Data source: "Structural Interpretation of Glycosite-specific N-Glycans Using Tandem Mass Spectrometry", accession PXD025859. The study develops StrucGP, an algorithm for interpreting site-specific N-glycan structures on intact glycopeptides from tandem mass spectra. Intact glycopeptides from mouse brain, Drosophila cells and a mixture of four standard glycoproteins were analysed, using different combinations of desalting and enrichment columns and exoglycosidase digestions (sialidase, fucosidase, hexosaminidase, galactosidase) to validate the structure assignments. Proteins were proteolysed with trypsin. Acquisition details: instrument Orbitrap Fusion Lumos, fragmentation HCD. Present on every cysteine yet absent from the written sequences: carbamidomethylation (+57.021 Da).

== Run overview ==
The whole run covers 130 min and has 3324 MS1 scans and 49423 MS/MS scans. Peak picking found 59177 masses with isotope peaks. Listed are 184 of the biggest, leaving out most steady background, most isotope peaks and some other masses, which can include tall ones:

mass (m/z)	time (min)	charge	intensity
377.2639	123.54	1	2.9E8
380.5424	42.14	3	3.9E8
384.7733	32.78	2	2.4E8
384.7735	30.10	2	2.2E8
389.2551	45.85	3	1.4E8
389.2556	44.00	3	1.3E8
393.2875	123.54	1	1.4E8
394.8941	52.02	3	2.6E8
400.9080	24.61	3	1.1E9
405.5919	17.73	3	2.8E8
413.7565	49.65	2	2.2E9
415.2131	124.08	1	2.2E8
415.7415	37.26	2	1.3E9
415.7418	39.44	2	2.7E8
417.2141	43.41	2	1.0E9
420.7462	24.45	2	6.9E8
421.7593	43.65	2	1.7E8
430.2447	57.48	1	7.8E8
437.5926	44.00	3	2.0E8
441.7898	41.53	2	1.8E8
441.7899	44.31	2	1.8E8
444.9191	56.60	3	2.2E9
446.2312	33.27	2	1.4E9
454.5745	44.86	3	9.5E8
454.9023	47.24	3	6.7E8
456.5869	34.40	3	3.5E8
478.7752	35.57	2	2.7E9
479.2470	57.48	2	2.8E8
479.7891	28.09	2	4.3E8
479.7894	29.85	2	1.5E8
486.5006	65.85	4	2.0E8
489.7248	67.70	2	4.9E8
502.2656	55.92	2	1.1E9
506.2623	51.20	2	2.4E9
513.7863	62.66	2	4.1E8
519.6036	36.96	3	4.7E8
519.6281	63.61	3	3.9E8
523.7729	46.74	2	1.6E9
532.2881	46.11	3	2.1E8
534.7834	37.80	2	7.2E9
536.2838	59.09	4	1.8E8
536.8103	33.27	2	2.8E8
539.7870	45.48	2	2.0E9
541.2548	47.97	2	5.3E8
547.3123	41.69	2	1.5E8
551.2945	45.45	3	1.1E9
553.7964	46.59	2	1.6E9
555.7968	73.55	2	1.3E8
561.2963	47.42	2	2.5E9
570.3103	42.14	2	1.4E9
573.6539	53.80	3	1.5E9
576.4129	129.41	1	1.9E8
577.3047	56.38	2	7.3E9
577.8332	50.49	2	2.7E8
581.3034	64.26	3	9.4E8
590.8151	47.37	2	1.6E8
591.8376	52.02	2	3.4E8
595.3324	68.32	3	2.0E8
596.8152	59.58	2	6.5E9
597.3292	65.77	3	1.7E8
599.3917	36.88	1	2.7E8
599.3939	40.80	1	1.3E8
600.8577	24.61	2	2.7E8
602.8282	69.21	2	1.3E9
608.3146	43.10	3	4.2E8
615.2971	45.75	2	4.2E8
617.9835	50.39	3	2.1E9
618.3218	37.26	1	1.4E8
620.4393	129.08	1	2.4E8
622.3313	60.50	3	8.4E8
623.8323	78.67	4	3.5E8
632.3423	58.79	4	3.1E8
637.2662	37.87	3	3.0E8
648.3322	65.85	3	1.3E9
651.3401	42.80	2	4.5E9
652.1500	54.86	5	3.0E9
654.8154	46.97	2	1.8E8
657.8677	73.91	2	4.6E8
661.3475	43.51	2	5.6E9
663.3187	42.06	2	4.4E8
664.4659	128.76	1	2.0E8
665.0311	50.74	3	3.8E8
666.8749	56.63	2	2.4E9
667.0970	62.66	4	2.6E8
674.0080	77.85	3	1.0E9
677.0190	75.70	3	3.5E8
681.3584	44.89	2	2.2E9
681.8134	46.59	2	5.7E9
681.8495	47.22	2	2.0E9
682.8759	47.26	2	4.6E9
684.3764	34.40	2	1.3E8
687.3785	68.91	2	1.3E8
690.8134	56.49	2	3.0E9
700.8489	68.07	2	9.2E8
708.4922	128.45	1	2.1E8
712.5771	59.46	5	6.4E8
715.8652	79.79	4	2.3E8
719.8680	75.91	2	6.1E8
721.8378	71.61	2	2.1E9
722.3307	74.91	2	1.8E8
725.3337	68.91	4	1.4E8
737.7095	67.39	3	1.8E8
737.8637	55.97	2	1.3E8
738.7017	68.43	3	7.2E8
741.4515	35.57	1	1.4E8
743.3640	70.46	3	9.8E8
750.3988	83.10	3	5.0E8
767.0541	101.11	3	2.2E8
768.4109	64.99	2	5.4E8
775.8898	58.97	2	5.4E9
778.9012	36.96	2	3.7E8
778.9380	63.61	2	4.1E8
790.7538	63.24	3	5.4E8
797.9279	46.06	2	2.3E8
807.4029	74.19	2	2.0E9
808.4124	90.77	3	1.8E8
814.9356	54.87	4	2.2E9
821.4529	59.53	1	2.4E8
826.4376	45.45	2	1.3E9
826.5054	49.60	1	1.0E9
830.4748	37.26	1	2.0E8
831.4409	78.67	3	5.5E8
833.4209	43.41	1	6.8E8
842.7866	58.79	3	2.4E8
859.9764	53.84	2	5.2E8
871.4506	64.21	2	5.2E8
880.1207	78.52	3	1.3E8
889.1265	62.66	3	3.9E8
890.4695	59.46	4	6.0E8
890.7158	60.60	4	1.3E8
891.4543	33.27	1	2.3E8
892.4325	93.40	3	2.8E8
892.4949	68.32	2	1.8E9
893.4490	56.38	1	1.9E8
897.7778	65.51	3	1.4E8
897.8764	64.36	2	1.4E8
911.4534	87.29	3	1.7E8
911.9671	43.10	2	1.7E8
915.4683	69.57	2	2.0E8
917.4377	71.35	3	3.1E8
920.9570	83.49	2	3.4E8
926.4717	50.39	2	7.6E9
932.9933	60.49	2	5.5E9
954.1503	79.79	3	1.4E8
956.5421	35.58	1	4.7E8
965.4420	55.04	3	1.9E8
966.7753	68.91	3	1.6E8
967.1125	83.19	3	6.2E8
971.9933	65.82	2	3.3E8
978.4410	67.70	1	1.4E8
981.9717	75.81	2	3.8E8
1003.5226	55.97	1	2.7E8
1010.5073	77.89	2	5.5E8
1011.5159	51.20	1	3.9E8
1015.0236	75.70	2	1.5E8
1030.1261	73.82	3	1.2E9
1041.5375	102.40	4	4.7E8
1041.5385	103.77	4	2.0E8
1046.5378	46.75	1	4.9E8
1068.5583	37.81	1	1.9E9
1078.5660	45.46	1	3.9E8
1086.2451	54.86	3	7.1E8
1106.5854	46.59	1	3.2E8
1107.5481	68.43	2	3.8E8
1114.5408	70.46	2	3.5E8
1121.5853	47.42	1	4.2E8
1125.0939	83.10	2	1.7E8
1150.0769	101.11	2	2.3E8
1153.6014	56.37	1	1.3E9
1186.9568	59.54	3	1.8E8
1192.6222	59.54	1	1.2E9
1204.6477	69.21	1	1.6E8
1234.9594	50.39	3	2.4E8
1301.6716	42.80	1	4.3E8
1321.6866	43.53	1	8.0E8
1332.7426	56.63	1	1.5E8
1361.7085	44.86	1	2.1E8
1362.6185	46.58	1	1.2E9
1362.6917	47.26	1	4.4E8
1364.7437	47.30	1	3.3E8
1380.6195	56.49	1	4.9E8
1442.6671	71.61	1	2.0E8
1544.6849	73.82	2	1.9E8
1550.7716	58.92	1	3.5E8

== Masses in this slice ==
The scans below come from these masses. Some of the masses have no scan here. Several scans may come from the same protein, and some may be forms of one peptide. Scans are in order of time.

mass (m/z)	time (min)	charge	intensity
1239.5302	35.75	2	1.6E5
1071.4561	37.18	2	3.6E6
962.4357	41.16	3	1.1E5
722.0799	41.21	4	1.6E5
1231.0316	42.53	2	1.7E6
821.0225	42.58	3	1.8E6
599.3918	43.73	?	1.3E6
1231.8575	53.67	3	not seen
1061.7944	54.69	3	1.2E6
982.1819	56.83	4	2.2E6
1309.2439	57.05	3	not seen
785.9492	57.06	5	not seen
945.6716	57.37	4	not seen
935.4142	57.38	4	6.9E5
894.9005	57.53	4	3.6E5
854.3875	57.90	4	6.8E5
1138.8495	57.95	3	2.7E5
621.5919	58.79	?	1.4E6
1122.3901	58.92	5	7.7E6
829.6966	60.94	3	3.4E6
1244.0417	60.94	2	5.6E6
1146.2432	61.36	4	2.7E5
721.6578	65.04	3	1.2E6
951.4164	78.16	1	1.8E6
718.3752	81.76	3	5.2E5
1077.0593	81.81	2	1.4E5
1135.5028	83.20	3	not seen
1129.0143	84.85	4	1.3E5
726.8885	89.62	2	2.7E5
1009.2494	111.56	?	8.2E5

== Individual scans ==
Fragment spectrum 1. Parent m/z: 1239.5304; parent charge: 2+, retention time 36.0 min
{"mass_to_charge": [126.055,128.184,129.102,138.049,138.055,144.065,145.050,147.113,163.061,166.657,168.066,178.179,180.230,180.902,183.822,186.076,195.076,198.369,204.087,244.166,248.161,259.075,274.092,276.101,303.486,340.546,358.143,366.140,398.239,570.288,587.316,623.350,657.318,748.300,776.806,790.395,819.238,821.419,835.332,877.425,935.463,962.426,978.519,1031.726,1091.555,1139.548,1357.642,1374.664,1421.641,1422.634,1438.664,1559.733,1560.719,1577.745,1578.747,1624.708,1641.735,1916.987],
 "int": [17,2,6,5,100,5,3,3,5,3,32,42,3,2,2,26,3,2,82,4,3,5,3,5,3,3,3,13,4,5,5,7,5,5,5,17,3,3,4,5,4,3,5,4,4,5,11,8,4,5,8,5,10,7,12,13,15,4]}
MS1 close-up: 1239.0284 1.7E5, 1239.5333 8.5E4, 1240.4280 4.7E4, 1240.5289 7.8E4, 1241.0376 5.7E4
Proposed peptide: QM[Oxidation]VENFSPNQTK plus an N-glycan near 1038 Da; its composition is open, taking the precursor as the M+1 isotope peak
Probability correct: 0.90
Peaks accounted for:
y1-H2O	129.10
oxonium HexNAc fragment	138.06
oxonium HexNAc fragment	144.07
y1	147.11
oxonium HexNAc-2H2O	168.07
oxonium HexNAc-H2O	186.08
oxonium HexNAc	204.09
y2	248.16
b2-NH3	259.08
b2	276.10
b3-NH3	358.14
oxonium HexHexNAc	366.14
y5-NH3	570.29
y5	587.32
y6-NH3	657.32
b6-NH3	748.30
y7	821.42
b7-NH3	835.33
y8	935.46
Y0	1438.66
Y1	1641.74

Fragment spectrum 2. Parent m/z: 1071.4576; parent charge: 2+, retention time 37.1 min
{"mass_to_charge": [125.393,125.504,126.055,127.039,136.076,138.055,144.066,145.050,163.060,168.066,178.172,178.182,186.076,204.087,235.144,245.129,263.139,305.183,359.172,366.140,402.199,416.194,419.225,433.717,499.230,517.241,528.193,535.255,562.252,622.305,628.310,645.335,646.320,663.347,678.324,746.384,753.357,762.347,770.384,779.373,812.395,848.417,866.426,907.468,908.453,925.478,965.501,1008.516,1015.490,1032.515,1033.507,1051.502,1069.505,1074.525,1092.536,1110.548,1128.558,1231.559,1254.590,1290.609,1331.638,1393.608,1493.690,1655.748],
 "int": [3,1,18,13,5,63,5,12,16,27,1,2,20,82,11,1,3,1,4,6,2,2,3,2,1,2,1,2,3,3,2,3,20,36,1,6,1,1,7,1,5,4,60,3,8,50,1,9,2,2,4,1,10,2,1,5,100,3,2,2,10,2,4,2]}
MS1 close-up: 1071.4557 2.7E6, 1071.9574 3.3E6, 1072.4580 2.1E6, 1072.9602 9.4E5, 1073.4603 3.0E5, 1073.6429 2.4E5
Proposed peptide: YVPFN[Glycan:HexNAc2Hex5]GTK
Probability correct: 0.90
Peaks accounted for:
Imm-Y	136.08
oxonium HexNAc fragment	138.06
oxonium HexNAc fragment	144.07
oxonium HexNAc-2H2O	168.07
oxonium HexNAc-H2O	186.08
oxonium HexNAc	204.09
a2	235.14
b2-H2O	245.13
b2	263.14
y3	305.18
PFN internal	359.17
oxonium HexHexNAc	366.14
y4-NH3	402.20
PFNG internal	416.19
y4	419.23
PFNGT internal	517.24
oxonium Hex2HexNAc	528.19
y6-H2O	645.34
y6-NH3	646.32
y6	663.35
b6	678.32
b7-NH3	762.35
b7	779.37
Y0	925.48
Y1	1128.56
Y2	1331.64
Y3	1493.69
Y4	1655.75

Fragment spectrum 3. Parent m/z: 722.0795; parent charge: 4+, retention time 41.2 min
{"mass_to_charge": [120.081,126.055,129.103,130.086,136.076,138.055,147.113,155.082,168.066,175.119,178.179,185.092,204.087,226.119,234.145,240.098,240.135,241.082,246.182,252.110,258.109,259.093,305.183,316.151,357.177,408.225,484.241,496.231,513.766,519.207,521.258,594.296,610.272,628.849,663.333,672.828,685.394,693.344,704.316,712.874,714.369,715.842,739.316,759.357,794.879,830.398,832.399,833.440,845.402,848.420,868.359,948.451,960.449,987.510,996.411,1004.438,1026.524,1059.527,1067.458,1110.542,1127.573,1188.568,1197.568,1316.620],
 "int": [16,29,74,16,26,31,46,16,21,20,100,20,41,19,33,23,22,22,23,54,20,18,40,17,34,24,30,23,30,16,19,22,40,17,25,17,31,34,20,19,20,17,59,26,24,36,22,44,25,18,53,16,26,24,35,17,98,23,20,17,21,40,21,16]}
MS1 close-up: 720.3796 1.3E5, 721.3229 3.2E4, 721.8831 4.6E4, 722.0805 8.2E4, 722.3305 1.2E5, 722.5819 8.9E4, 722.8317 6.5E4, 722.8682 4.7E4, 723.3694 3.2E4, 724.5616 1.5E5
Proposed peptide: HNPFNEEQAETASSDTTPVHTTSQEK
Probability correct: 0.99
Peaks accounted for:
Imm-F	120.08
y1-H2O	129.10
y1-NH3	130.09
y1	147.11
b2	252.11
b4	496.23
y9 2+	513.77
b5	610.27
y6	693.34
y13 2+	715.84
b6	739.32
y14 2+	759.36
y15 2+	794.88
y7	830.40
y16 2+	845.40
b7	868.36
b8	996.41
y9	1026.52
b9	1067.46
y10-NH3	1110.54
y10	1127.57

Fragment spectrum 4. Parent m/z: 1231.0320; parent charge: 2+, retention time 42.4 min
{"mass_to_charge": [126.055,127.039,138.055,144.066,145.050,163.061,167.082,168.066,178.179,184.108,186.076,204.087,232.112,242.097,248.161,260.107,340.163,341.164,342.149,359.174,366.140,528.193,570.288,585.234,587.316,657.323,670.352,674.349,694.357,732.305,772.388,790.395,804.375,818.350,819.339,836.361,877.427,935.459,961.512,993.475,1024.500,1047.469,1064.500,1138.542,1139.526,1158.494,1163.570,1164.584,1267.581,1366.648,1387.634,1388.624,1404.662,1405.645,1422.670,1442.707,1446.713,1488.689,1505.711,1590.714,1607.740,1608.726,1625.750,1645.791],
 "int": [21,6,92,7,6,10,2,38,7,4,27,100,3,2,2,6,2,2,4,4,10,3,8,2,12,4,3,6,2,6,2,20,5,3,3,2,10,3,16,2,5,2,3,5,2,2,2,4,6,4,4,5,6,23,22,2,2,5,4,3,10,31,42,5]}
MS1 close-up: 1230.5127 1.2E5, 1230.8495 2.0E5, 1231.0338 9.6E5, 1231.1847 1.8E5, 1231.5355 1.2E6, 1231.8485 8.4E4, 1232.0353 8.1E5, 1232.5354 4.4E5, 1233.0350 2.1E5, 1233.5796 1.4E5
Proposed peptide: QMVENFSPNQTK and an N-glycan of composition HexNAc2Hex3Fuc1 (+1038.375 Da), position not fixed by the fragments
Probability correct: 0.90
Peaks accounted for:
oxonium HexNAc fragment	138.06
oxonium HexNAc fragment	144.07
oxonium HexNAc-2H2O	168.07
oxonium HexNAc-H2O	186.08
oxonium HexNAc	204.09
a2	232.11
b2-H2O	242.10
y2	248.16
b2	260.11
PNQ internal	340.16
b3-H2O	341.16
b3-NH3	342.15
b3	359.17
oxonium HexHexNAc	366.14
oxonium Hex2HexNAc	528.19
y5-NH3	570.29
b5-NH3	585.23
y5	587.32
y6-NH3	657.32
y6	674.35
b6-NH3	732.31
b7-H2O	818.35
b7-NH3	819.34
b7	836.36
y8	935.46
y9	1064.50
b10-NH3	1158.49
y10	1163.57
Y0	1422.67
Y1	1625.75

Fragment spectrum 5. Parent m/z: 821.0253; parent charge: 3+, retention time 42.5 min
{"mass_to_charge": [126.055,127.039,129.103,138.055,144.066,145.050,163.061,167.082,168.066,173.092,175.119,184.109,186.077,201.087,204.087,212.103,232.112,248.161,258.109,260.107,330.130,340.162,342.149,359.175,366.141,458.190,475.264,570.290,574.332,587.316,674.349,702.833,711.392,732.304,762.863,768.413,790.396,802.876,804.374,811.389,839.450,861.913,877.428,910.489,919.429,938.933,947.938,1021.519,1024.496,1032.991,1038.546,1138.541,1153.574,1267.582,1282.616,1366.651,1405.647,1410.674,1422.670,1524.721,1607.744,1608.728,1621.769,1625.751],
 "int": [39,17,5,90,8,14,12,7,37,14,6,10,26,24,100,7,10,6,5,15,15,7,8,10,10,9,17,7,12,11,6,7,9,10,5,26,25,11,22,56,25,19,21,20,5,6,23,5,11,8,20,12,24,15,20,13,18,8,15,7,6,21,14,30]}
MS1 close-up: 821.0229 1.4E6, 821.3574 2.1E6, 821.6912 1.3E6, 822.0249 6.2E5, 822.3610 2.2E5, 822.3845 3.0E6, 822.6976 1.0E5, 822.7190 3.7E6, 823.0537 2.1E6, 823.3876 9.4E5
Proposed peptide: QMVENFSPNQTK plus an N-glycan near 1038 Da; its composition is open
Probability correct: 0.90
Peaks accounted for:
y1-H2O	129.10
oxonium HexNAc fragment	138.06
oxonium HexNAc fragment	144.07
oxonium HexNAc-2H2O	168.07
oxonium HexNAc-H2O	186.08
oxonium HexNAc	204.09
a2	232.11
y2	248.16
b2	260.11
PNQ internal	340.16
b3-NH3	342.15
b3	359.18
oxonium HexHexNAc	366.14
y5-NH3	570.29
y5	587.32
y6	674.35
b6-NH3	732.30
Y0	1422.67
Y1	1625.75

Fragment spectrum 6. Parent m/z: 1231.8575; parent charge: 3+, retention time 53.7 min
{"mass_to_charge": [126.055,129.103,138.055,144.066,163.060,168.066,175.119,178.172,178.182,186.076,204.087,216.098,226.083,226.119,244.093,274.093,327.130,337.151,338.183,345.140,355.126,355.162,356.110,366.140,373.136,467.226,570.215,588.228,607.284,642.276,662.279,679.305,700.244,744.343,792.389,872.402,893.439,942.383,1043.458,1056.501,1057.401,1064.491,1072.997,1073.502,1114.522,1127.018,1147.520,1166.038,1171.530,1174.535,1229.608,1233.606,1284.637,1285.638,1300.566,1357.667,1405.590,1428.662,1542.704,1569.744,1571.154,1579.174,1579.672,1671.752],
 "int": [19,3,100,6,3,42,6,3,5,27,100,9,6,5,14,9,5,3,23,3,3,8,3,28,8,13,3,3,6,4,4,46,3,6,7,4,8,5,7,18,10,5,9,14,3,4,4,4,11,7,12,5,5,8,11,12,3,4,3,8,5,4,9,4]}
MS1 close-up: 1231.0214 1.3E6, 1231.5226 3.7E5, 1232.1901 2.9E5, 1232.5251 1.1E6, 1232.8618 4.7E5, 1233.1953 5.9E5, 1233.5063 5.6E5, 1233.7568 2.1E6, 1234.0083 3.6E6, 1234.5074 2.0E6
Proposed peptide: NLTSCPDGAPFIQHGPDYR plus an N-glycan near 1549 Da; its composition is open
Probability correct: 0.90
Peaks accounted for:
oxonium HexNAc fragment	138.06
oxonium HexNAc fragment	144.07
oxonium HexNAc-2H2O	168.07
y1	175.12
oxonium HexNAc-H2O	186.08
oxonium HexNAc	204.09
GAP internal	226.12
DGA internal	244.09
oxonium NeuAc-H2O	274.09
y2	338.18
oxonium HexHexNAc	366.14
y5	607.28
y6	744.34
y7	872.40
Y0 2+	1073.00
Y0 2+ iso1	1073.50
Y1 2+	1174.54
y10	1229.61
y12	1357.67
y14	1569.74

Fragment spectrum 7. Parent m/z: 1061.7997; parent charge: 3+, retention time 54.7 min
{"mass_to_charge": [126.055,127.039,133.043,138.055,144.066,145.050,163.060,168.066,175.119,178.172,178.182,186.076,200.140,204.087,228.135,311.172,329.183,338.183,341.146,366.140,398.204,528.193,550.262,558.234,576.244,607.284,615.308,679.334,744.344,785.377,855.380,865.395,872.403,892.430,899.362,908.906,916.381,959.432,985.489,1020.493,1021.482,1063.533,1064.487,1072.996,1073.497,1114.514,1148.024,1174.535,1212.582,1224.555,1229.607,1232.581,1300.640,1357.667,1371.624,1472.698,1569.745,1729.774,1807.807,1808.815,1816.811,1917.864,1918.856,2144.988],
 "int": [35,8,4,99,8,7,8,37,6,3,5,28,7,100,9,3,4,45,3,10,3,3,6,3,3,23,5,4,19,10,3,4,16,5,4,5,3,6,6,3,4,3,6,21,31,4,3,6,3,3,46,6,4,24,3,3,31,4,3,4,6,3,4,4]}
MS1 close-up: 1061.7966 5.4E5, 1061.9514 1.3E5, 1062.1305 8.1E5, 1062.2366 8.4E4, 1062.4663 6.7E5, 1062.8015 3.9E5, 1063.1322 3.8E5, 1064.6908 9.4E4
Proposed peptide: NLTSCPDGAPFIQHGPDYR plus an N-glycan near 1038 Da; its composition is open
Probability correct: 0.90
Peaks accounted for:
Imm-C(cam)	133.04
oxonium HexNAc fragment	138.06
oxonium HexNAc fragment	144.07
oxonium HexNAc-2H2O	168.07
y1	175.12
oxonium HexNAc-H2O	186.08
a2	200.14
oxonium HexNAc	204.09
b2	228.14
b3-H2O	311.17
b3	329.18
y2	338.18
PDGA internal	341.15
oxonium HexHexNAc	366.14
b4-H2O	398.20
oxonium Hex2HexNAc	528.19
y4	550.26
b5-H2O	558.23
b5	576.24
y5	607.28
y10 2+	615.31
y12 2+	679.33
y6	744.34
y14 2+	785.38
y7-NH3	855.38
y15 2+	865.40
y7	872.40
b9-NH3	899.36
y16 2+	908.91
b9	916.38
y17 2+	959.43
y8	985.49
Y0 2+	1073.00
Y0 2+ iso1	1073.50
Y1 2+	1174.54
y10-NH3	1212.58
y10	1229.61
y11	1300.64
y12	1357.67
y13	1472.70
y14	1569.75
y15	1729.77
b17	1807.81
b17 iso1	1808.82
y16	1816.81
y17	1917.86
y17 iso1	1918.86
Y0	2144.99

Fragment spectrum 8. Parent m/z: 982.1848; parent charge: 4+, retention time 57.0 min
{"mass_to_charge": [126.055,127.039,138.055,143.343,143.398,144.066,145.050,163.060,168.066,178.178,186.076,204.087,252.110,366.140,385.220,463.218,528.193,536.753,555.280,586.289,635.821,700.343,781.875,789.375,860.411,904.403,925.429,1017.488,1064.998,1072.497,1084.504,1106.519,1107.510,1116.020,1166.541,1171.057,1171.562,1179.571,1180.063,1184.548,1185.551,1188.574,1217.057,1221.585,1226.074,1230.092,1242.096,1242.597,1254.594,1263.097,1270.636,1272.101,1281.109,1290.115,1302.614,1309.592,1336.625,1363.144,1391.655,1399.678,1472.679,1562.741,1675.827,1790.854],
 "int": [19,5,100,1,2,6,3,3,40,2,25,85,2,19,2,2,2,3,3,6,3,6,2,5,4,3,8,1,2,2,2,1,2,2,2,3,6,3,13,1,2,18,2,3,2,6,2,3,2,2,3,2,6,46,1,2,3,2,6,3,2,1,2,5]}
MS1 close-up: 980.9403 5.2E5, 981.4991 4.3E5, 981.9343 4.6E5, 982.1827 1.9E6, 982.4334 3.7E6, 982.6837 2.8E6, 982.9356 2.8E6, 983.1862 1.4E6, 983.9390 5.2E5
Proposed peptide: HNFRPGTDFVVEYIDSNHTK, glycosylated (about 1550 Da of glycan, composition uncertain)
Probability correct: 0.90
Peaks accounted for:
oxonium HexNAc fragment	138.06
oxonium HexNAc fragment	144.07
oxonium HexNAc-2H2O	168.07
oxonium HexNAc-H2O	186.08
oxonium HexNAc	204.09
b2	252.11
oxonium HexHexNAc	366.14
y3	385.22
b8 2+	463.22
oxonium Hex2HexNAc	528.19
b9 2+	536.75
b4	555.28
b11 2+	635.82
b12 2+	700.34
b13 2+	781.88
Y1 3+	860.41
b8	925.43
b18 2+	1065.00
b9	1072.50
y9	1106.52
b10	1171.56
b11	1270.64
Y1 2+	1290.12
Y1+Fuc 2+	1363.14
Y2 2+	1391.66
b12	1399.68
Y3 2+	1472.68
b13	1562.74
b14	1675.83
b15	1790.85

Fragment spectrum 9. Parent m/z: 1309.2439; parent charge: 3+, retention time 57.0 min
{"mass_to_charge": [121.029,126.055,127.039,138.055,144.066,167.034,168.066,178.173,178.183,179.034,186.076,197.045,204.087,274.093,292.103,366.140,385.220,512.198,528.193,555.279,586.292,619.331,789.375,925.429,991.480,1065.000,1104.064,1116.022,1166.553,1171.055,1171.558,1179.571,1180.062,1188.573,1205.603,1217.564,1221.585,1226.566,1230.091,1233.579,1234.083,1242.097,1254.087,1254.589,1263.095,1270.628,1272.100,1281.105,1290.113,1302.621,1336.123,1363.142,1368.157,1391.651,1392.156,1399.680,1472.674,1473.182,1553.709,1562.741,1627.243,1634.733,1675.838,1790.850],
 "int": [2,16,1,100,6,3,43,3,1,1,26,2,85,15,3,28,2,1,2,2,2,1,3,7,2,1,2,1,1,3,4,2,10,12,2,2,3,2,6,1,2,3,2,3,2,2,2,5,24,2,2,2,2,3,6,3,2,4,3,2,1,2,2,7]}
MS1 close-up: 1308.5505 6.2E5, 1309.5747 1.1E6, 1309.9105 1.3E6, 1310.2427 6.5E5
Proposed peptide: HNFRPGTDFVVEYIDSNHTK plus an N-glycan near 1550 Da; its composition is open
Probability correct: 0.90
Peaks accounted for:
oxonium HexNAc fragment	138.06
oxonium HexNAc fragment	144.07
oxonium HexNAc-2H2O	168.07
oxonium HexNAc-H2O	186.08
oxonium HexNAc	204.09
oxonium HexHexNAc	366.14
y3	385.22
oxonium HexHexNAcFuc	512.20
oxonium Hex2HexNAc	528.19
b4	555.28
y5	586.29
b8	925.43
b18 2+	1065.00
b10	1171.56
b11	1270.63
Y1 2+	1290.11
Y1+Fuc 2+	1363.14
Y2 2+	1391.65
Y2 2+ iso1	1392.16
b12	1399.68
Y3 2+	1472.67
Y3 2+ iso1	1473.18
Y4 2+	1553.71
b13	1562.74
Y5 2+	1634.73
b14	1675.84
b15	1790.85

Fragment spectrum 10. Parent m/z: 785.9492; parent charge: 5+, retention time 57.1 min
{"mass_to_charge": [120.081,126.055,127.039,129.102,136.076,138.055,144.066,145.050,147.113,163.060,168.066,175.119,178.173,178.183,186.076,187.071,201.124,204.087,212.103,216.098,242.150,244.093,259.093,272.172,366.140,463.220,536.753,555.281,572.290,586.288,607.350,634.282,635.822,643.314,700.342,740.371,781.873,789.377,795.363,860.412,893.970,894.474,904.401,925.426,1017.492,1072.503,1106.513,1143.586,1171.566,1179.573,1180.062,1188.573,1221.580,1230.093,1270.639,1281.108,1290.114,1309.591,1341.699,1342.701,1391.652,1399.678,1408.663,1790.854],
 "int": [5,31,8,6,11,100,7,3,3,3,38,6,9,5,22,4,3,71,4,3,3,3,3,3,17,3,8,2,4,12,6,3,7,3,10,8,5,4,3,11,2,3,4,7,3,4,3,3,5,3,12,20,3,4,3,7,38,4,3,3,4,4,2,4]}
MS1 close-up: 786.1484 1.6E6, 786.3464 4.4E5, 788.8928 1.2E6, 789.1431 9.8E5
Proposed peptide: HNFRPGTDFVVEYIDSNHTK, glycosylated (about 1550 Da of glycan, composition uncertain)
Probability correct: 0.90
Peaks accounted for:
Imm-F	120.08
y1-H2O	129.10
Imm-Y	136.08
oxonium HexNAc fragment	138.06
oxonium HexNAc fragment	144.07
y1	147.11
oxonium HexNAc-2H2O	168.07
oxonium HexNAc-H2O	186.08
oxonium HexNAc	204.09
oxonium HexHexNAc	366.14
b8 2+	463.22
b9 2+	536.75
b4	555.28
b11 2+	635.82
b12 2+	700.34
b13 2+	781.87
Y1 3+	860.41
b8	925.43
b9	1072.50
y9	1106.51
b10	1171.57
b11	1270.64
Y1 2+	1290.11
Y2 2+	1391.65
b12	1399.68
b15	1790.85

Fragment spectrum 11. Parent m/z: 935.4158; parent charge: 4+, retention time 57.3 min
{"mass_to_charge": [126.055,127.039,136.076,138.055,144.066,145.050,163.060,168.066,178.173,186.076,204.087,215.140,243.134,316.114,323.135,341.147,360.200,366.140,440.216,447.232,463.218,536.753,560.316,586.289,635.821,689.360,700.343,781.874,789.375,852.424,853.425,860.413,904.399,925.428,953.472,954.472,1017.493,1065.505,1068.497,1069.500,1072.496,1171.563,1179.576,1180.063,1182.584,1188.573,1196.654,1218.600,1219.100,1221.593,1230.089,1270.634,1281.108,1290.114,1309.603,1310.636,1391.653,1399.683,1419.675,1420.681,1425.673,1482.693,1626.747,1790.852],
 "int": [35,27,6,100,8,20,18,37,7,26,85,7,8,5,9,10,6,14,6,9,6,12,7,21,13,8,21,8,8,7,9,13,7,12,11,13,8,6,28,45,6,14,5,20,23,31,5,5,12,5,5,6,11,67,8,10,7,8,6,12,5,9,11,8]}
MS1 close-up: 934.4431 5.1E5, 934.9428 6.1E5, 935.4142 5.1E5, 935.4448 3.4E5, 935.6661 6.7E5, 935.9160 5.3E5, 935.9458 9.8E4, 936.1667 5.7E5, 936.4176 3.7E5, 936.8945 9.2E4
Proposed peptide: HNFRPGTDFVVEYIDSNHTK with an N-glycan of about 1363 Da, composition not settled
Probability correct: 0.90
Peaks accounted for:
Imm-Y	136.08
oxonium HexNAc fragment	138.06
oxonium HexNAc fragment	144.07
oxonium HexNAc-2H2O	168.07
oxonium HexNAc-H2O	186.08
oxonium HexNAc	204.09
oxonium HexHexNAc	366.14
b8 2+	463.22
b9 2+	536.75
b11 2+	635.82
b12 2+	700.34
b13 2+	781.87
Y1 3+	860.41
b8	925.43
b9	1072.50
b10	1171.56
b11	1270.63
Y1 2+	1290.11
Y2 2+	1391.65
b12	1399.68
b15	1790.85

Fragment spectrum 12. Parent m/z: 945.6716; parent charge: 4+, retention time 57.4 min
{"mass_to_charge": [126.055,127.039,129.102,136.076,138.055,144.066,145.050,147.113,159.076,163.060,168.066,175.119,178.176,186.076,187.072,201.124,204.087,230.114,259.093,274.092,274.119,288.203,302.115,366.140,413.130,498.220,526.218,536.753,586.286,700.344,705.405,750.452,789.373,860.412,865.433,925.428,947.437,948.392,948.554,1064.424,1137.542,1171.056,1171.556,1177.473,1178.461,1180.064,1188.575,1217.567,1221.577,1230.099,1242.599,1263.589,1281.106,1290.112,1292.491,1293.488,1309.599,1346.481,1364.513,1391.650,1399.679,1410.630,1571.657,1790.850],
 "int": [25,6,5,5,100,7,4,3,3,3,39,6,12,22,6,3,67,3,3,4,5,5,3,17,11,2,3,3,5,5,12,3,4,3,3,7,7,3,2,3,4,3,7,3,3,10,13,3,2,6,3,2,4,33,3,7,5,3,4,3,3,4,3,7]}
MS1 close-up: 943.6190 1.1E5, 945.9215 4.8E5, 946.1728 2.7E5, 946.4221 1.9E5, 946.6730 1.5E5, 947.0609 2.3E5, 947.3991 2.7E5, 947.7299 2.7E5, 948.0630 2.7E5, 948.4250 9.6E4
Proposed peptide: HNFRPGTDFVVEYIDSNHTK with an N-glycan of about 1404 Da, composition not settled
Probability correct: 0.90
Peaks accounted for:
y1-H2O	129.10
Imm-Y	136.08
oxonium HexNAc fragment	138.06
oxonium HexNAc fragment	144.07
y1	147.11
GT internal	159.08
oxonium HexNAc-2H2O	168.07
oxonium HexNAc-H2O	186.08
oxonium HexNAc	204.09
oxonium HexHexNAc	366.14
b9 2+	536.75
y5	586.29
b12 2+	700.34
Y1 3+	860.41
b8	925.43
b10	1171.56
Y1 2+	1290.11
Y2 2+	1391.65
b12	1399.68
b15	1790.85

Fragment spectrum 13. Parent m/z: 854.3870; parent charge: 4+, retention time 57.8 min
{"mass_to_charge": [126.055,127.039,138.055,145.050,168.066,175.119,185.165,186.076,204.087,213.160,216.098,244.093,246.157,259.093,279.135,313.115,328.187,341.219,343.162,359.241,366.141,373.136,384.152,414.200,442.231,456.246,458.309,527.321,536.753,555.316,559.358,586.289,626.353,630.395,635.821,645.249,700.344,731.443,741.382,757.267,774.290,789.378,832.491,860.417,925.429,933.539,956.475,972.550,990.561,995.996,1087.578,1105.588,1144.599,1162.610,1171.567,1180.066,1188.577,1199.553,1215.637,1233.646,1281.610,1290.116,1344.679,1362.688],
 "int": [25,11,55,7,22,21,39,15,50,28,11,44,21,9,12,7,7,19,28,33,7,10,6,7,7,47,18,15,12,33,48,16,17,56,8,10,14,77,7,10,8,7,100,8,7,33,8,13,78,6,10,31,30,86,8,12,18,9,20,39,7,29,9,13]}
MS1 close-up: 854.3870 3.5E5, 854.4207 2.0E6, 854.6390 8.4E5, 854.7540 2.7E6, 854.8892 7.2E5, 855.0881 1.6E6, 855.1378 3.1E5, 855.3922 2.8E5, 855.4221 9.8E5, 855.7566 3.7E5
Proposed peptide: none found

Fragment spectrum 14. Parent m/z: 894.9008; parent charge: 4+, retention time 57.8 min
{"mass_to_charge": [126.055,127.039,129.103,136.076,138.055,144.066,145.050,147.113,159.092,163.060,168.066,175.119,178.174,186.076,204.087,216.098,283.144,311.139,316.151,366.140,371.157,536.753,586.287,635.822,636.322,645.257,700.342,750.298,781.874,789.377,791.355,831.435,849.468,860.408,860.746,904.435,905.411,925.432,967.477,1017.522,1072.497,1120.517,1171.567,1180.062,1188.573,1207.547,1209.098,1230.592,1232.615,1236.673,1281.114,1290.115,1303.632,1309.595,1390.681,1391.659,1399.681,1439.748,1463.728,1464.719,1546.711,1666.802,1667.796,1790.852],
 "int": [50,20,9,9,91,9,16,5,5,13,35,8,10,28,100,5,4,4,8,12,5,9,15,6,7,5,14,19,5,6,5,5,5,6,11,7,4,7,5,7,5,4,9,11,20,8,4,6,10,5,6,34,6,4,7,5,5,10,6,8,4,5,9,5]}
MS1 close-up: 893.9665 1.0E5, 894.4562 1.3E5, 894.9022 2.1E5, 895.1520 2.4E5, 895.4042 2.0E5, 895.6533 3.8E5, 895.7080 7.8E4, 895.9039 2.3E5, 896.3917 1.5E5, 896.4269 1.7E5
Proposed peptide: HNFRPGTDFVVEYIDSNHTK with an N-glycan of about 1200 Da, composition not settled
Probability correct: 0.90
Peaks accounted for:
y1-H2O	129.10
Imm-Y	136.08
oxonium HexNAc fragment	138.06
oxonium HexNAc fragment	144.07
y1	147.11
oxonium HexNAc-2H2O	168.07
oxonium HexNAc-H2O	186.08
oxonium HexNAc	204.09
IDS internal	316.15
oxonium HexHexNAc	366.14
PGTD internal	371.16
b9 2+	536.75
b11 2+	635.82
b11 2+ iso1	636.32
b12 2+	700.34
b13 2+	781.87
Y1 3+	860.41
Y1 3+ iso1	860.75
b8	925.43
b9	1072.50
b10	1171.57
Y1 2+	1290.12
Y2 2+	1391.66
b12	1399.68
y14	1667.80
b15	1790.85

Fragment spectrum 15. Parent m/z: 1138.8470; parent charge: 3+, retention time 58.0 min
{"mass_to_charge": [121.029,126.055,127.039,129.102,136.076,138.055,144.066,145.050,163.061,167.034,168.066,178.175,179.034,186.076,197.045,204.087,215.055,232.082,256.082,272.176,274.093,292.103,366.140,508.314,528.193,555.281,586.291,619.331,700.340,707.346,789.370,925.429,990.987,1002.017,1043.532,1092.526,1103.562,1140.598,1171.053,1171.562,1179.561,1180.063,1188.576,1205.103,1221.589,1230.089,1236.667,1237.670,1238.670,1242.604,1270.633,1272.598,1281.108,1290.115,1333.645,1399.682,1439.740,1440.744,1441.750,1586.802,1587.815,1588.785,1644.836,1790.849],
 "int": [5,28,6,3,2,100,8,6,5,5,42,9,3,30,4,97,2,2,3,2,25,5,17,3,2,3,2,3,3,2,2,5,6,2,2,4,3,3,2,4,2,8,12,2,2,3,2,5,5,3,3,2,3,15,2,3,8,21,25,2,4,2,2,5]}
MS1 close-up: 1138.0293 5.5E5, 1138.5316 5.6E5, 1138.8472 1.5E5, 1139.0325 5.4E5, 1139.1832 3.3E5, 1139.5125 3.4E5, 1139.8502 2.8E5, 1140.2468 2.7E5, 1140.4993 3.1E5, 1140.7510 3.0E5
Proposed peptide: no confident match

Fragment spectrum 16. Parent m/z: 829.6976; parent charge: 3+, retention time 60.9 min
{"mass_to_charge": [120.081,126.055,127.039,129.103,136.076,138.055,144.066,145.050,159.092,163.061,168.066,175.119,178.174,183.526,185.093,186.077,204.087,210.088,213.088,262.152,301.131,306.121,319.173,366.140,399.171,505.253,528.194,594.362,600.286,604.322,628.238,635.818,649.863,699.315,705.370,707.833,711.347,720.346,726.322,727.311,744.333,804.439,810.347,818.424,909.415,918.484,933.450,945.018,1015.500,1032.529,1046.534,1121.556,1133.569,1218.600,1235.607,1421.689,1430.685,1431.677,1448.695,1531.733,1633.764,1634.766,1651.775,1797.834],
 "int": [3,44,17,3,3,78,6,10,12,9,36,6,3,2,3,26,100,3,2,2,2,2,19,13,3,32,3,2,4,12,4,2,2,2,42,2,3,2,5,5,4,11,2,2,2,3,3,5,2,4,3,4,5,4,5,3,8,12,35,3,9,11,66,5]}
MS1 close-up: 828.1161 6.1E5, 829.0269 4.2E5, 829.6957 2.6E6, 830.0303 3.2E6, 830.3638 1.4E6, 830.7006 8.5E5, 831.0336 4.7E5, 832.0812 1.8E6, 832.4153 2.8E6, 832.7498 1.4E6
Proposed peptide: ETWNN[Glycan:HexNAc2Hex3Fuc1]VTVWGSR
Probability correct: 0.90
Peaks accounted for:
oxonium HexNAc fragment	138.06
oxonium HexNAc fragment	144.07
Imm-W	159.09
oxonium HexNAc-2H2O	168.07
y1	175.12
oxonium HexNAc-H2O	186.08
oxonium HexNAc	204.09
b2-H2O	213.09
y2	262.15
WN internal	301.13
y3	319.17
oxonium HexHexNAc	366.14
b3-H2O	399.17
y4	505.25
oxonium Hex2HexNAc	528.19
y5	604.32
b5-NH3	628.24
y6	705.37
b6-H2O	726.32
b6-NH3	727.31
b6	744.33
y7	804.44
y8	918.48
y9-NH3	1015.50
y9	1032.53
y10	1218.60
Y0	1448.70
Y1	1651.78
Y1+Fuc	1797.83

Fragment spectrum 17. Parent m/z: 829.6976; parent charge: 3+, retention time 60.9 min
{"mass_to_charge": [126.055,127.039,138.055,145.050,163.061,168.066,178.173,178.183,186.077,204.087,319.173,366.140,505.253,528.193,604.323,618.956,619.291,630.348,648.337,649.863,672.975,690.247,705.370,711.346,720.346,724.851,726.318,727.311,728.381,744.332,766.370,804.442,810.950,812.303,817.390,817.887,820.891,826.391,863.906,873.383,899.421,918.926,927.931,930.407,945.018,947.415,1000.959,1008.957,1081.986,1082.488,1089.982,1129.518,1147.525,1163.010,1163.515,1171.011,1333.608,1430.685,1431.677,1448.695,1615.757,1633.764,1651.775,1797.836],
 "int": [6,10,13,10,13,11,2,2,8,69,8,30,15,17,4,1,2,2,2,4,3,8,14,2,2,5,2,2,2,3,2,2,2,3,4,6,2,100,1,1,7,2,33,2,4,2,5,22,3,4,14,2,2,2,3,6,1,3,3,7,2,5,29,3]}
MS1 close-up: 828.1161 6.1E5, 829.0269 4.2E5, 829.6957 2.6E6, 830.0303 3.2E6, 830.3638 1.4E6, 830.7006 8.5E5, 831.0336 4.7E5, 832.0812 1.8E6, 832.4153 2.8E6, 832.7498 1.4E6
Proposed peptide: ETWNN[Glycan:HexNAc2Hex3Fuc1]VTVWGSR
Probability correct: 0.90
Peaks accounted for:
oxonium HexNAc fragment	138.06
oxonium HexNAc-2H2O	168.07
oxonium HexNAc-H2O	186.08
oxonium HexNAc	204.09
y3	319.17
oxonium HexHexNAc	366.14
y4	505.25
oxonium Hex2HexNAc	528.19
y5	604.32
Y2 3+	618.96
Y2 3+ iso1	619.29
Y3 3+	672.98
y6	705.37
Y0 2+	724.85
b6-H2O	726.32
b6-NH3	727.31
b6	744.33
y7	804.44
Y1 2+	826.39
Y1+Fuc 2+	899.42
Y2 2+	927.93
Y2+Fuc 2+	1000.96
Y3 2+	1008.96
Y4 2+	1089.98
Y5 2+	1171.01
Y0	1448.70
Y1	1651.78
Y1+Fuc	1797.84

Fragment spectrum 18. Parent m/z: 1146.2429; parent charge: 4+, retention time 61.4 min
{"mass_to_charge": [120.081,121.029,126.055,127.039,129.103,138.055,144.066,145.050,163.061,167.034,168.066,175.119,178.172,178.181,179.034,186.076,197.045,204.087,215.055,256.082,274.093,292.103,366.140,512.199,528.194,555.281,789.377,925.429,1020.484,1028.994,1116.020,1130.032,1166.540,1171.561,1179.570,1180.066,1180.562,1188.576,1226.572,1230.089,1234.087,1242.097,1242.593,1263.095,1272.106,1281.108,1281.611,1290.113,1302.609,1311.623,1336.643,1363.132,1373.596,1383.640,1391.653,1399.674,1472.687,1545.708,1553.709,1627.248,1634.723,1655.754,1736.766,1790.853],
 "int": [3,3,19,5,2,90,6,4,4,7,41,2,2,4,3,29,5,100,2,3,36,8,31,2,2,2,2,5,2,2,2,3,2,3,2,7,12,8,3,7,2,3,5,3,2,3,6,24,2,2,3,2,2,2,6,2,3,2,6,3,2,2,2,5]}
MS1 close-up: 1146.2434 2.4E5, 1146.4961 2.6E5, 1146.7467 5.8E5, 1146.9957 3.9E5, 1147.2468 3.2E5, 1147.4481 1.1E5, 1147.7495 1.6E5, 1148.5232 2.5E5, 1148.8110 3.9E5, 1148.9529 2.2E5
Proposed peptide: HNFRPGTDFVVEYIDSNHTK with an N-glycan of about 2206 Da, composition not settled
Probability correct: 0.90
Peaks accounted for:
Imm-F	120.08
y1-H2O	129.10
oxonium HexNAc fragment	138.06
oxonium HexNAc fragment	144.07
oxonium HexNAc-2H2O	168.07
oxonium HexNAc-H2O	186.08
oxonium HexNAc	204.09
oxonium NeuAc-H2O	274.09
oxonium NeuAc	292.10
oxonium HexHexNAc	366.14
oxonium HexHexNAcFuc	512.20
oxonium Hex2HexNAc	528.19
b4	555.28
b8	925.43
b10	1171.56
Y1 2+	1290.11
Y1+Fuc 2+	1363.13
Y2 2+	1391.65
b12	1399.67
Y3 2+	1472.69
b13-NH3	1545.71
Y4 2+	1553.71
Y5 2+	1634.72
b15	1790.85

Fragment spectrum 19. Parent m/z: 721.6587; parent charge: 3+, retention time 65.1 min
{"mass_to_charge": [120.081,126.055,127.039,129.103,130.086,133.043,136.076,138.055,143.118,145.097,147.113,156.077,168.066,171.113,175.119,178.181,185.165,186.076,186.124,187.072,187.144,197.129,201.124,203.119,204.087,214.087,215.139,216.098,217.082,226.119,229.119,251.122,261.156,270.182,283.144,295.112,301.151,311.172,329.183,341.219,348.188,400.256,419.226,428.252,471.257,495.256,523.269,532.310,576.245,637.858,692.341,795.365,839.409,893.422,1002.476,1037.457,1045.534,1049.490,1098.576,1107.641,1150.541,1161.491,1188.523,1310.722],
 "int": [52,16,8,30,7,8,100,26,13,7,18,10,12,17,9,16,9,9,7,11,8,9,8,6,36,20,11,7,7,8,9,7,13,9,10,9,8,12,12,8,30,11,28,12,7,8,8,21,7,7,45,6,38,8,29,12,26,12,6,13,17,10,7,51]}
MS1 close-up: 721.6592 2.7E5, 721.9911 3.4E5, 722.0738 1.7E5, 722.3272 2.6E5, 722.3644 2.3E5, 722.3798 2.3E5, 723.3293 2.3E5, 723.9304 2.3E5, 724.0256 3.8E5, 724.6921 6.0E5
Proposed peptide: ITNVSEEDSGEYFCLASNK
Probability correct: 0.99
Peaks accounted for:
Imm-F	120.08
y1-H2O	129.10
y1-NH3	130.09
Imm-C(cam)	133.04
Imm-Y	136.08
y1	147.11
GE internal	187.07
a2	187.14
b2-H2O	197.13
b2	215.14
TN internal	216.10
SE internal	217.08
y2	261.16
NVS internal	301.15
b3-H2O	311.17
b3	329.18
y3	348.19
a4	400.26
y4	419.23
b4	428.25
y5	532.31
y6	692.34
y7	839.41
y8	1002.48
b11	1161.49

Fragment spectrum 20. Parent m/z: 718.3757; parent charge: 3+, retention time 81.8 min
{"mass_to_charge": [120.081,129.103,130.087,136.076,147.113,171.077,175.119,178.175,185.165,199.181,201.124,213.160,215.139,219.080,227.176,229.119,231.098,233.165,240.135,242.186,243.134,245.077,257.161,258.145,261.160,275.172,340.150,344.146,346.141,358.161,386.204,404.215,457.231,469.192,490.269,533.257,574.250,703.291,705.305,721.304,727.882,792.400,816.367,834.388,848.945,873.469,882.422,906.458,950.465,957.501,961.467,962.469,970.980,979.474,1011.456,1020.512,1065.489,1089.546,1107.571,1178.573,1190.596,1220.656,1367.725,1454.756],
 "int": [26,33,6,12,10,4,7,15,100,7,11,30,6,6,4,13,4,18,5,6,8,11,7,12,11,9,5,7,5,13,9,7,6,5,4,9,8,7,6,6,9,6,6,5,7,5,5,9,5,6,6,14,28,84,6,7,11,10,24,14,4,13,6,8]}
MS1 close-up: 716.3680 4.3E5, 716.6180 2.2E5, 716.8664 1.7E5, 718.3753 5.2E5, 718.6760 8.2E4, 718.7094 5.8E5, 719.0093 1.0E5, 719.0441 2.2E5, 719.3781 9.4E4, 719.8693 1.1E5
Proposed peptide: LVEDLESFLKPYSVEEQK
Probability correct: 0.99
Peaks accounted for:
Imm-F	120.08
y1-H2O	129.10
y1-NH3	130.09
Imm-Y	136.08
y1	147.11
a2	185.17
VE-CO internal	201.12
b2	213.16
LE-CO internal	215.14
VE internal	229.12
FL-CO internal	233.17
LK internal	242.19
LE internal	243.13
ED internal	245.08
y2-H2O	257.16
y2-NH3	258.15
FL internal	261.16
y2	275.17
EDL-H2O internal	340.15
VED internal	344.15
EDL internal	358.16
y3-H2O	386.20
y3	404.22
b4	457.23
y4	533.26
y12 2+	727.88
y13 2+	792.40
y14 2+	848.95
y7	882.42
y15 2+	906.46
y8-H2O	961.47
y16-NH3 2+	962.47
y16 2+	970.98
y8	979.47
y17 2+	1020.51
y9	1107.57
y10	1220.66
y11	1367.73
y12	1454.76

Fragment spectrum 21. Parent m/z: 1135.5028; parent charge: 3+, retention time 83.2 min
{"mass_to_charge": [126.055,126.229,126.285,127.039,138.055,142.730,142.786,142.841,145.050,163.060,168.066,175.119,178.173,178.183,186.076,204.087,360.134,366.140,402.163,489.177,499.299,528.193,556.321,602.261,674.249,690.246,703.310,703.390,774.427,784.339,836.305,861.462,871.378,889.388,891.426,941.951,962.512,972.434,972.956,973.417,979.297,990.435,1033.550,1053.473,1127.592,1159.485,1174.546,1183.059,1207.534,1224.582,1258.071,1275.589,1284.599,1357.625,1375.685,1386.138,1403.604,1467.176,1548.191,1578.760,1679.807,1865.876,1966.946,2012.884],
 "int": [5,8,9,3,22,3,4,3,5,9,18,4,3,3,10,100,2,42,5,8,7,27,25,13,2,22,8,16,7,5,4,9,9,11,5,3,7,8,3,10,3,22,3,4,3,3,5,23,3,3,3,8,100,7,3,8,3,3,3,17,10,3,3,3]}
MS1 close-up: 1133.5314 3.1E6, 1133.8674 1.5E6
Proposed peptide: NNMEITWTPMN[Glycan:HexNAc2Hex3Fuc1]ATSAFGPNLR as its M+1 isotope
Probability correct: 0.90
Peaks accounted for:
oxonium HexNAc fragment	138.06
oxonium HexNAc-2H2O	168.07
y1	175.12
oxonium HexNAc-H2O	186.08
oxonium HexNAc	204.09
b3	360.13
oxonium HexHexNAc	366.14
b4	489.18
y4	499.30
oxonium Hex2HexNAc	528.19
y5	556.32
b5	602.26
b6	703.31
y6	703.39
y7	774.43
y8	861.46
b7-H2O	871.38
b7	889.39
y9	962.51
b8-H2O	972.43
b8-NH3	973.42
b8	990.44
y10	1033.55
Y0 2+	1183.06
Y1 2+	1284.60
Y1+Fuc 2+	1357.63
y13	1375.69
Y2 2+	1386.14
b12	1403.60
Y3 2+	1467.18
Y4 2+	1548.19

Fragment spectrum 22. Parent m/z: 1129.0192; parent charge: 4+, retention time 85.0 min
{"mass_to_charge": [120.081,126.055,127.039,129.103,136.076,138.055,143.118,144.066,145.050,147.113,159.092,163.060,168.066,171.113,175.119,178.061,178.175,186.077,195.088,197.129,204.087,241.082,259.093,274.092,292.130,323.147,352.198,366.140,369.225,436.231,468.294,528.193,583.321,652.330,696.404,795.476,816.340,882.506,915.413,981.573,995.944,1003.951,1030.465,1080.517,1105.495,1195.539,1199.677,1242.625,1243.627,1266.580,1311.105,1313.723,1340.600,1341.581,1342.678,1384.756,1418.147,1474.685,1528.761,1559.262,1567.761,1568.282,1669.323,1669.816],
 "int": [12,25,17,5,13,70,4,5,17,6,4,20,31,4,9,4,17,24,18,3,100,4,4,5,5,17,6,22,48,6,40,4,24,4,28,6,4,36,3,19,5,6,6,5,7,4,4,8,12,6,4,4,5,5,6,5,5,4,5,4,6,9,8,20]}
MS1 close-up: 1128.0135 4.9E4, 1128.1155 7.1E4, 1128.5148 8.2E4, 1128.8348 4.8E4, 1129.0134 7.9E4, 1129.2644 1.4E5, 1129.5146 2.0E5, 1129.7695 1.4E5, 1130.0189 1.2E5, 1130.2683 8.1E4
Proposed peptide: AVYQCNTSNEHGYLLANAFVSVLDVPPR with an N-glycan of about 1379 Da, composition not settled
Probability correct: 0.90
Peaks accounted for:
Imm-F	120.08
Imm-Y	136.08
oxonium HexNAc fragment	138.06
a2	143.12
oxonium HexNAc fragment	144.07
oxonium HexNAc-2H2O	168.07
b2	171.11
y1	175.12
oxonium HexNAc-H2O	186.08
HG internal	195.09
VP internal	197.13
oxonium HexNAc	204.09
YQ internal	292.13
y3-NH3	352.20
oxonium HexHexNAc	366.14
y3	369.23
y4	468.29
oxonium Hex2HexNAc	528.19
y5	583.32
y6	696.40
y7	795.48
y8	882.51
y9	981.57
b18 2+	1003.95
y11	1199.68
y12	1313.72
y13	1384.76
Y0 2+	1567.76
Y1 2+	1669.32
Y1 2+ iso1	1669.82

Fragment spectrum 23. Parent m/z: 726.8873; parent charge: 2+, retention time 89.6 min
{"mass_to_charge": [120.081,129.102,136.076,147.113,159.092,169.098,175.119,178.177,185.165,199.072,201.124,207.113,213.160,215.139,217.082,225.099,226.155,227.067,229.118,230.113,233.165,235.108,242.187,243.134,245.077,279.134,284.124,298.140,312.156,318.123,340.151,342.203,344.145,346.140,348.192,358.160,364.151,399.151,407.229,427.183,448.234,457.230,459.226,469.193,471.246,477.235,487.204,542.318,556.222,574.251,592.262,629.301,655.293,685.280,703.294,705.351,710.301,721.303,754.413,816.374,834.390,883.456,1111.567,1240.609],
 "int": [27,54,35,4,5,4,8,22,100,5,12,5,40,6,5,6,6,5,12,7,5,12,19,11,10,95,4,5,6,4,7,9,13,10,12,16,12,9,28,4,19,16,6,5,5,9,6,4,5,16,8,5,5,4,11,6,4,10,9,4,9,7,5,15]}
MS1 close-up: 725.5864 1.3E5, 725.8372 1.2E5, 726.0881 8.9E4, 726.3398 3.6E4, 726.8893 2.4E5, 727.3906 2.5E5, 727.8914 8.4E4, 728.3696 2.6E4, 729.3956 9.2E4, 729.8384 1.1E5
Relative to scan 20, the neutral mass is about 700.35 Da lighter. Shared peaks include that scan's b2 and b4. Moved by the same mass: scan 20's y8 to 279.13 (y2 here), y9 to 407.23 (y3 here), y12 to 754.41 (y6 here).
Proposed peptide: LVEDLESFLKPY
Probability correct: 0.99
Peaks accounted for:
Imm-F	120.08
Imm-Y	136.08
a2	185.17
ES-H2O internal	199.07
VE-CO internal	201.12
SF-CO internal	207.11
b2	213.16
LE-CO internal	215.14
ES internal	217.08
KP internal	226.16
ED-H2O internal	227.07
VE internal	229.12
SF internal	235.11
LK internal	242.19
LE internal	243.13
ED internal	245.08
y2	279.13
EDL-H2O internal	340.15
b3	342.20
VED internal	344.15
ESF-H2O internal	346.14
SFL internal	348.19
EDL internal	358.16
ESF internal	364.15
y3	407.23
b4	457.23
LESF internal	477.24
EDLE internal	487.20
y6	754.41
y7	883.46
y9	1111.57
y10	1240.61

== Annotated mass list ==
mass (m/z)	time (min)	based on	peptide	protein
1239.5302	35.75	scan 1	QM[Oxidation]VENFSPNQTK, glycosylated (about 1038 Da of glycan, composition uncertain), taking the precursor as the M+1 isotope peak	Nfasc
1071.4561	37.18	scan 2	YVPFN[Glycan:HexNAc2Hex5]GTK	Nfasc
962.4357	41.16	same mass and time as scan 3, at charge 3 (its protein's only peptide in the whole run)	HNPFNEEQAETASSDTTPVHTTSQEK	Plekhm2 (rests on one peptide)
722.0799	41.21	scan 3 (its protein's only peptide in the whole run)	HNPFNEEQAETASSDTTPVHTTSQEK	Plekhm2 (rests on one peptide)
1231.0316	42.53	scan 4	QMVENFSPNQTK, carrying an N-glycan of composition HexNAc2Hex3Fuc1 (+1038.375 Da) at an undetermined site	Nfasc
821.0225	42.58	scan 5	QMVENFSPNQTK carrying about 1038 Da of N-glycan of unsettled composition	Nfasc
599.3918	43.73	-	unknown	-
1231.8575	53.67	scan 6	NLTSCPDGAPFIQHGPDYR, glycosylated (about 1549 Da of glycan, composition uncertain)	Atp1b3
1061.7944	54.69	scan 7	NLTSCPDGAPFIQHGPDYR with an N-glycan of about 1038 Da, composition not settled	Atp1b3
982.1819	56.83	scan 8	HNFRPGTDFVVEYIDSNHTK plus an N-glycan near 1550 Da; its composition is open	Nfasc
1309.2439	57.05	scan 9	HNFRPGTDFVVEYIDSNHTK plus an N-glycan near 1550 Da; its composition is open	Nfasc
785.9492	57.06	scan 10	HNFRPGTDFVVEYIDSNHTK plus an N-glycan near 1550 Da; its composition is open	Nfasc
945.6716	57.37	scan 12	HNFRPGTDFVVEYIDSNHTK carrying about 1404 Da of N-glycan of unsettled composition	Nfasc
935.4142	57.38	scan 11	HNFRPGTDFVVEYIDSNHTK carrying about 1363 Da of N-glycan of unsettled composition	Nfasc
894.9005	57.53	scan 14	HNFRPGTDFVVEYIDSNHTK with an N-glycan of about 1200 Da, composition not settled	Nfasc
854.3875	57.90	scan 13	unknown	-
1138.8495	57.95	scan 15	unknown	-
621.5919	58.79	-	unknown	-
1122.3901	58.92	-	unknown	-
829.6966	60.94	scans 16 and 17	ETWNN[Glycan:HexNAc2Hex3Fuc1]VTVWGSR	Nfasc
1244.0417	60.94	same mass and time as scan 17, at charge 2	ETWNN[Glycan:HexNAc2Hex3Fuc1]VTVWGSR	Nfasc
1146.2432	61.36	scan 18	HNFRPGTDFVVEYIDSNHTK plus an N-glycan near 2206 Da; its composition is open	Nfasc
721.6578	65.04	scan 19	ITNVSEEDSGEYFCLASNK	Nfasc
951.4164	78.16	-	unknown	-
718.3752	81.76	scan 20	LVEDLESFLKPYSVEEQK	Atp1b3
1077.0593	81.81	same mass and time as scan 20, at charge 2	LVEDLESFLKPYSVEEQK	Atp1b3
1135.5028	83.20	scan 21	NNMEITWTPMN[Glycan:HexNAc2Hex3Fuc1]ATSAFGPNLR as its M+1 isotope	Nfasc
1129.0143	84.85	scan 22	AVYQCNTSNEHGYLLANAFVSVLDVPPR, glycosylated (about 1379 Da of glycan, composition uncertain)	Nfasc
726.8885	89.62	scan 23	LVEDLESFLKPY	Atp1b3
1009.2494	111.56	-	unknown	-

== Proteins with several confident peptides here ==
- Scans 1, 2, 4, 5, 8, 9, 10, 11, 12, 14, 16, 17, 18, 19, 21 and 22: 7 peptides of Neurofascin (Nfasc, Q810U3). These scans cover residues 303-321, 404-431, 742-762, 774-785, 862-869, 873-884 and 1031-1050 of its 1240 residues.
- Scans 6, 7, 20 and 23: 3 peptides of Sodium/potassium-transporting ATPase subunit beta-3 (Atp1b3, P97370). These scans cover residues 106-142 of its 278 residues.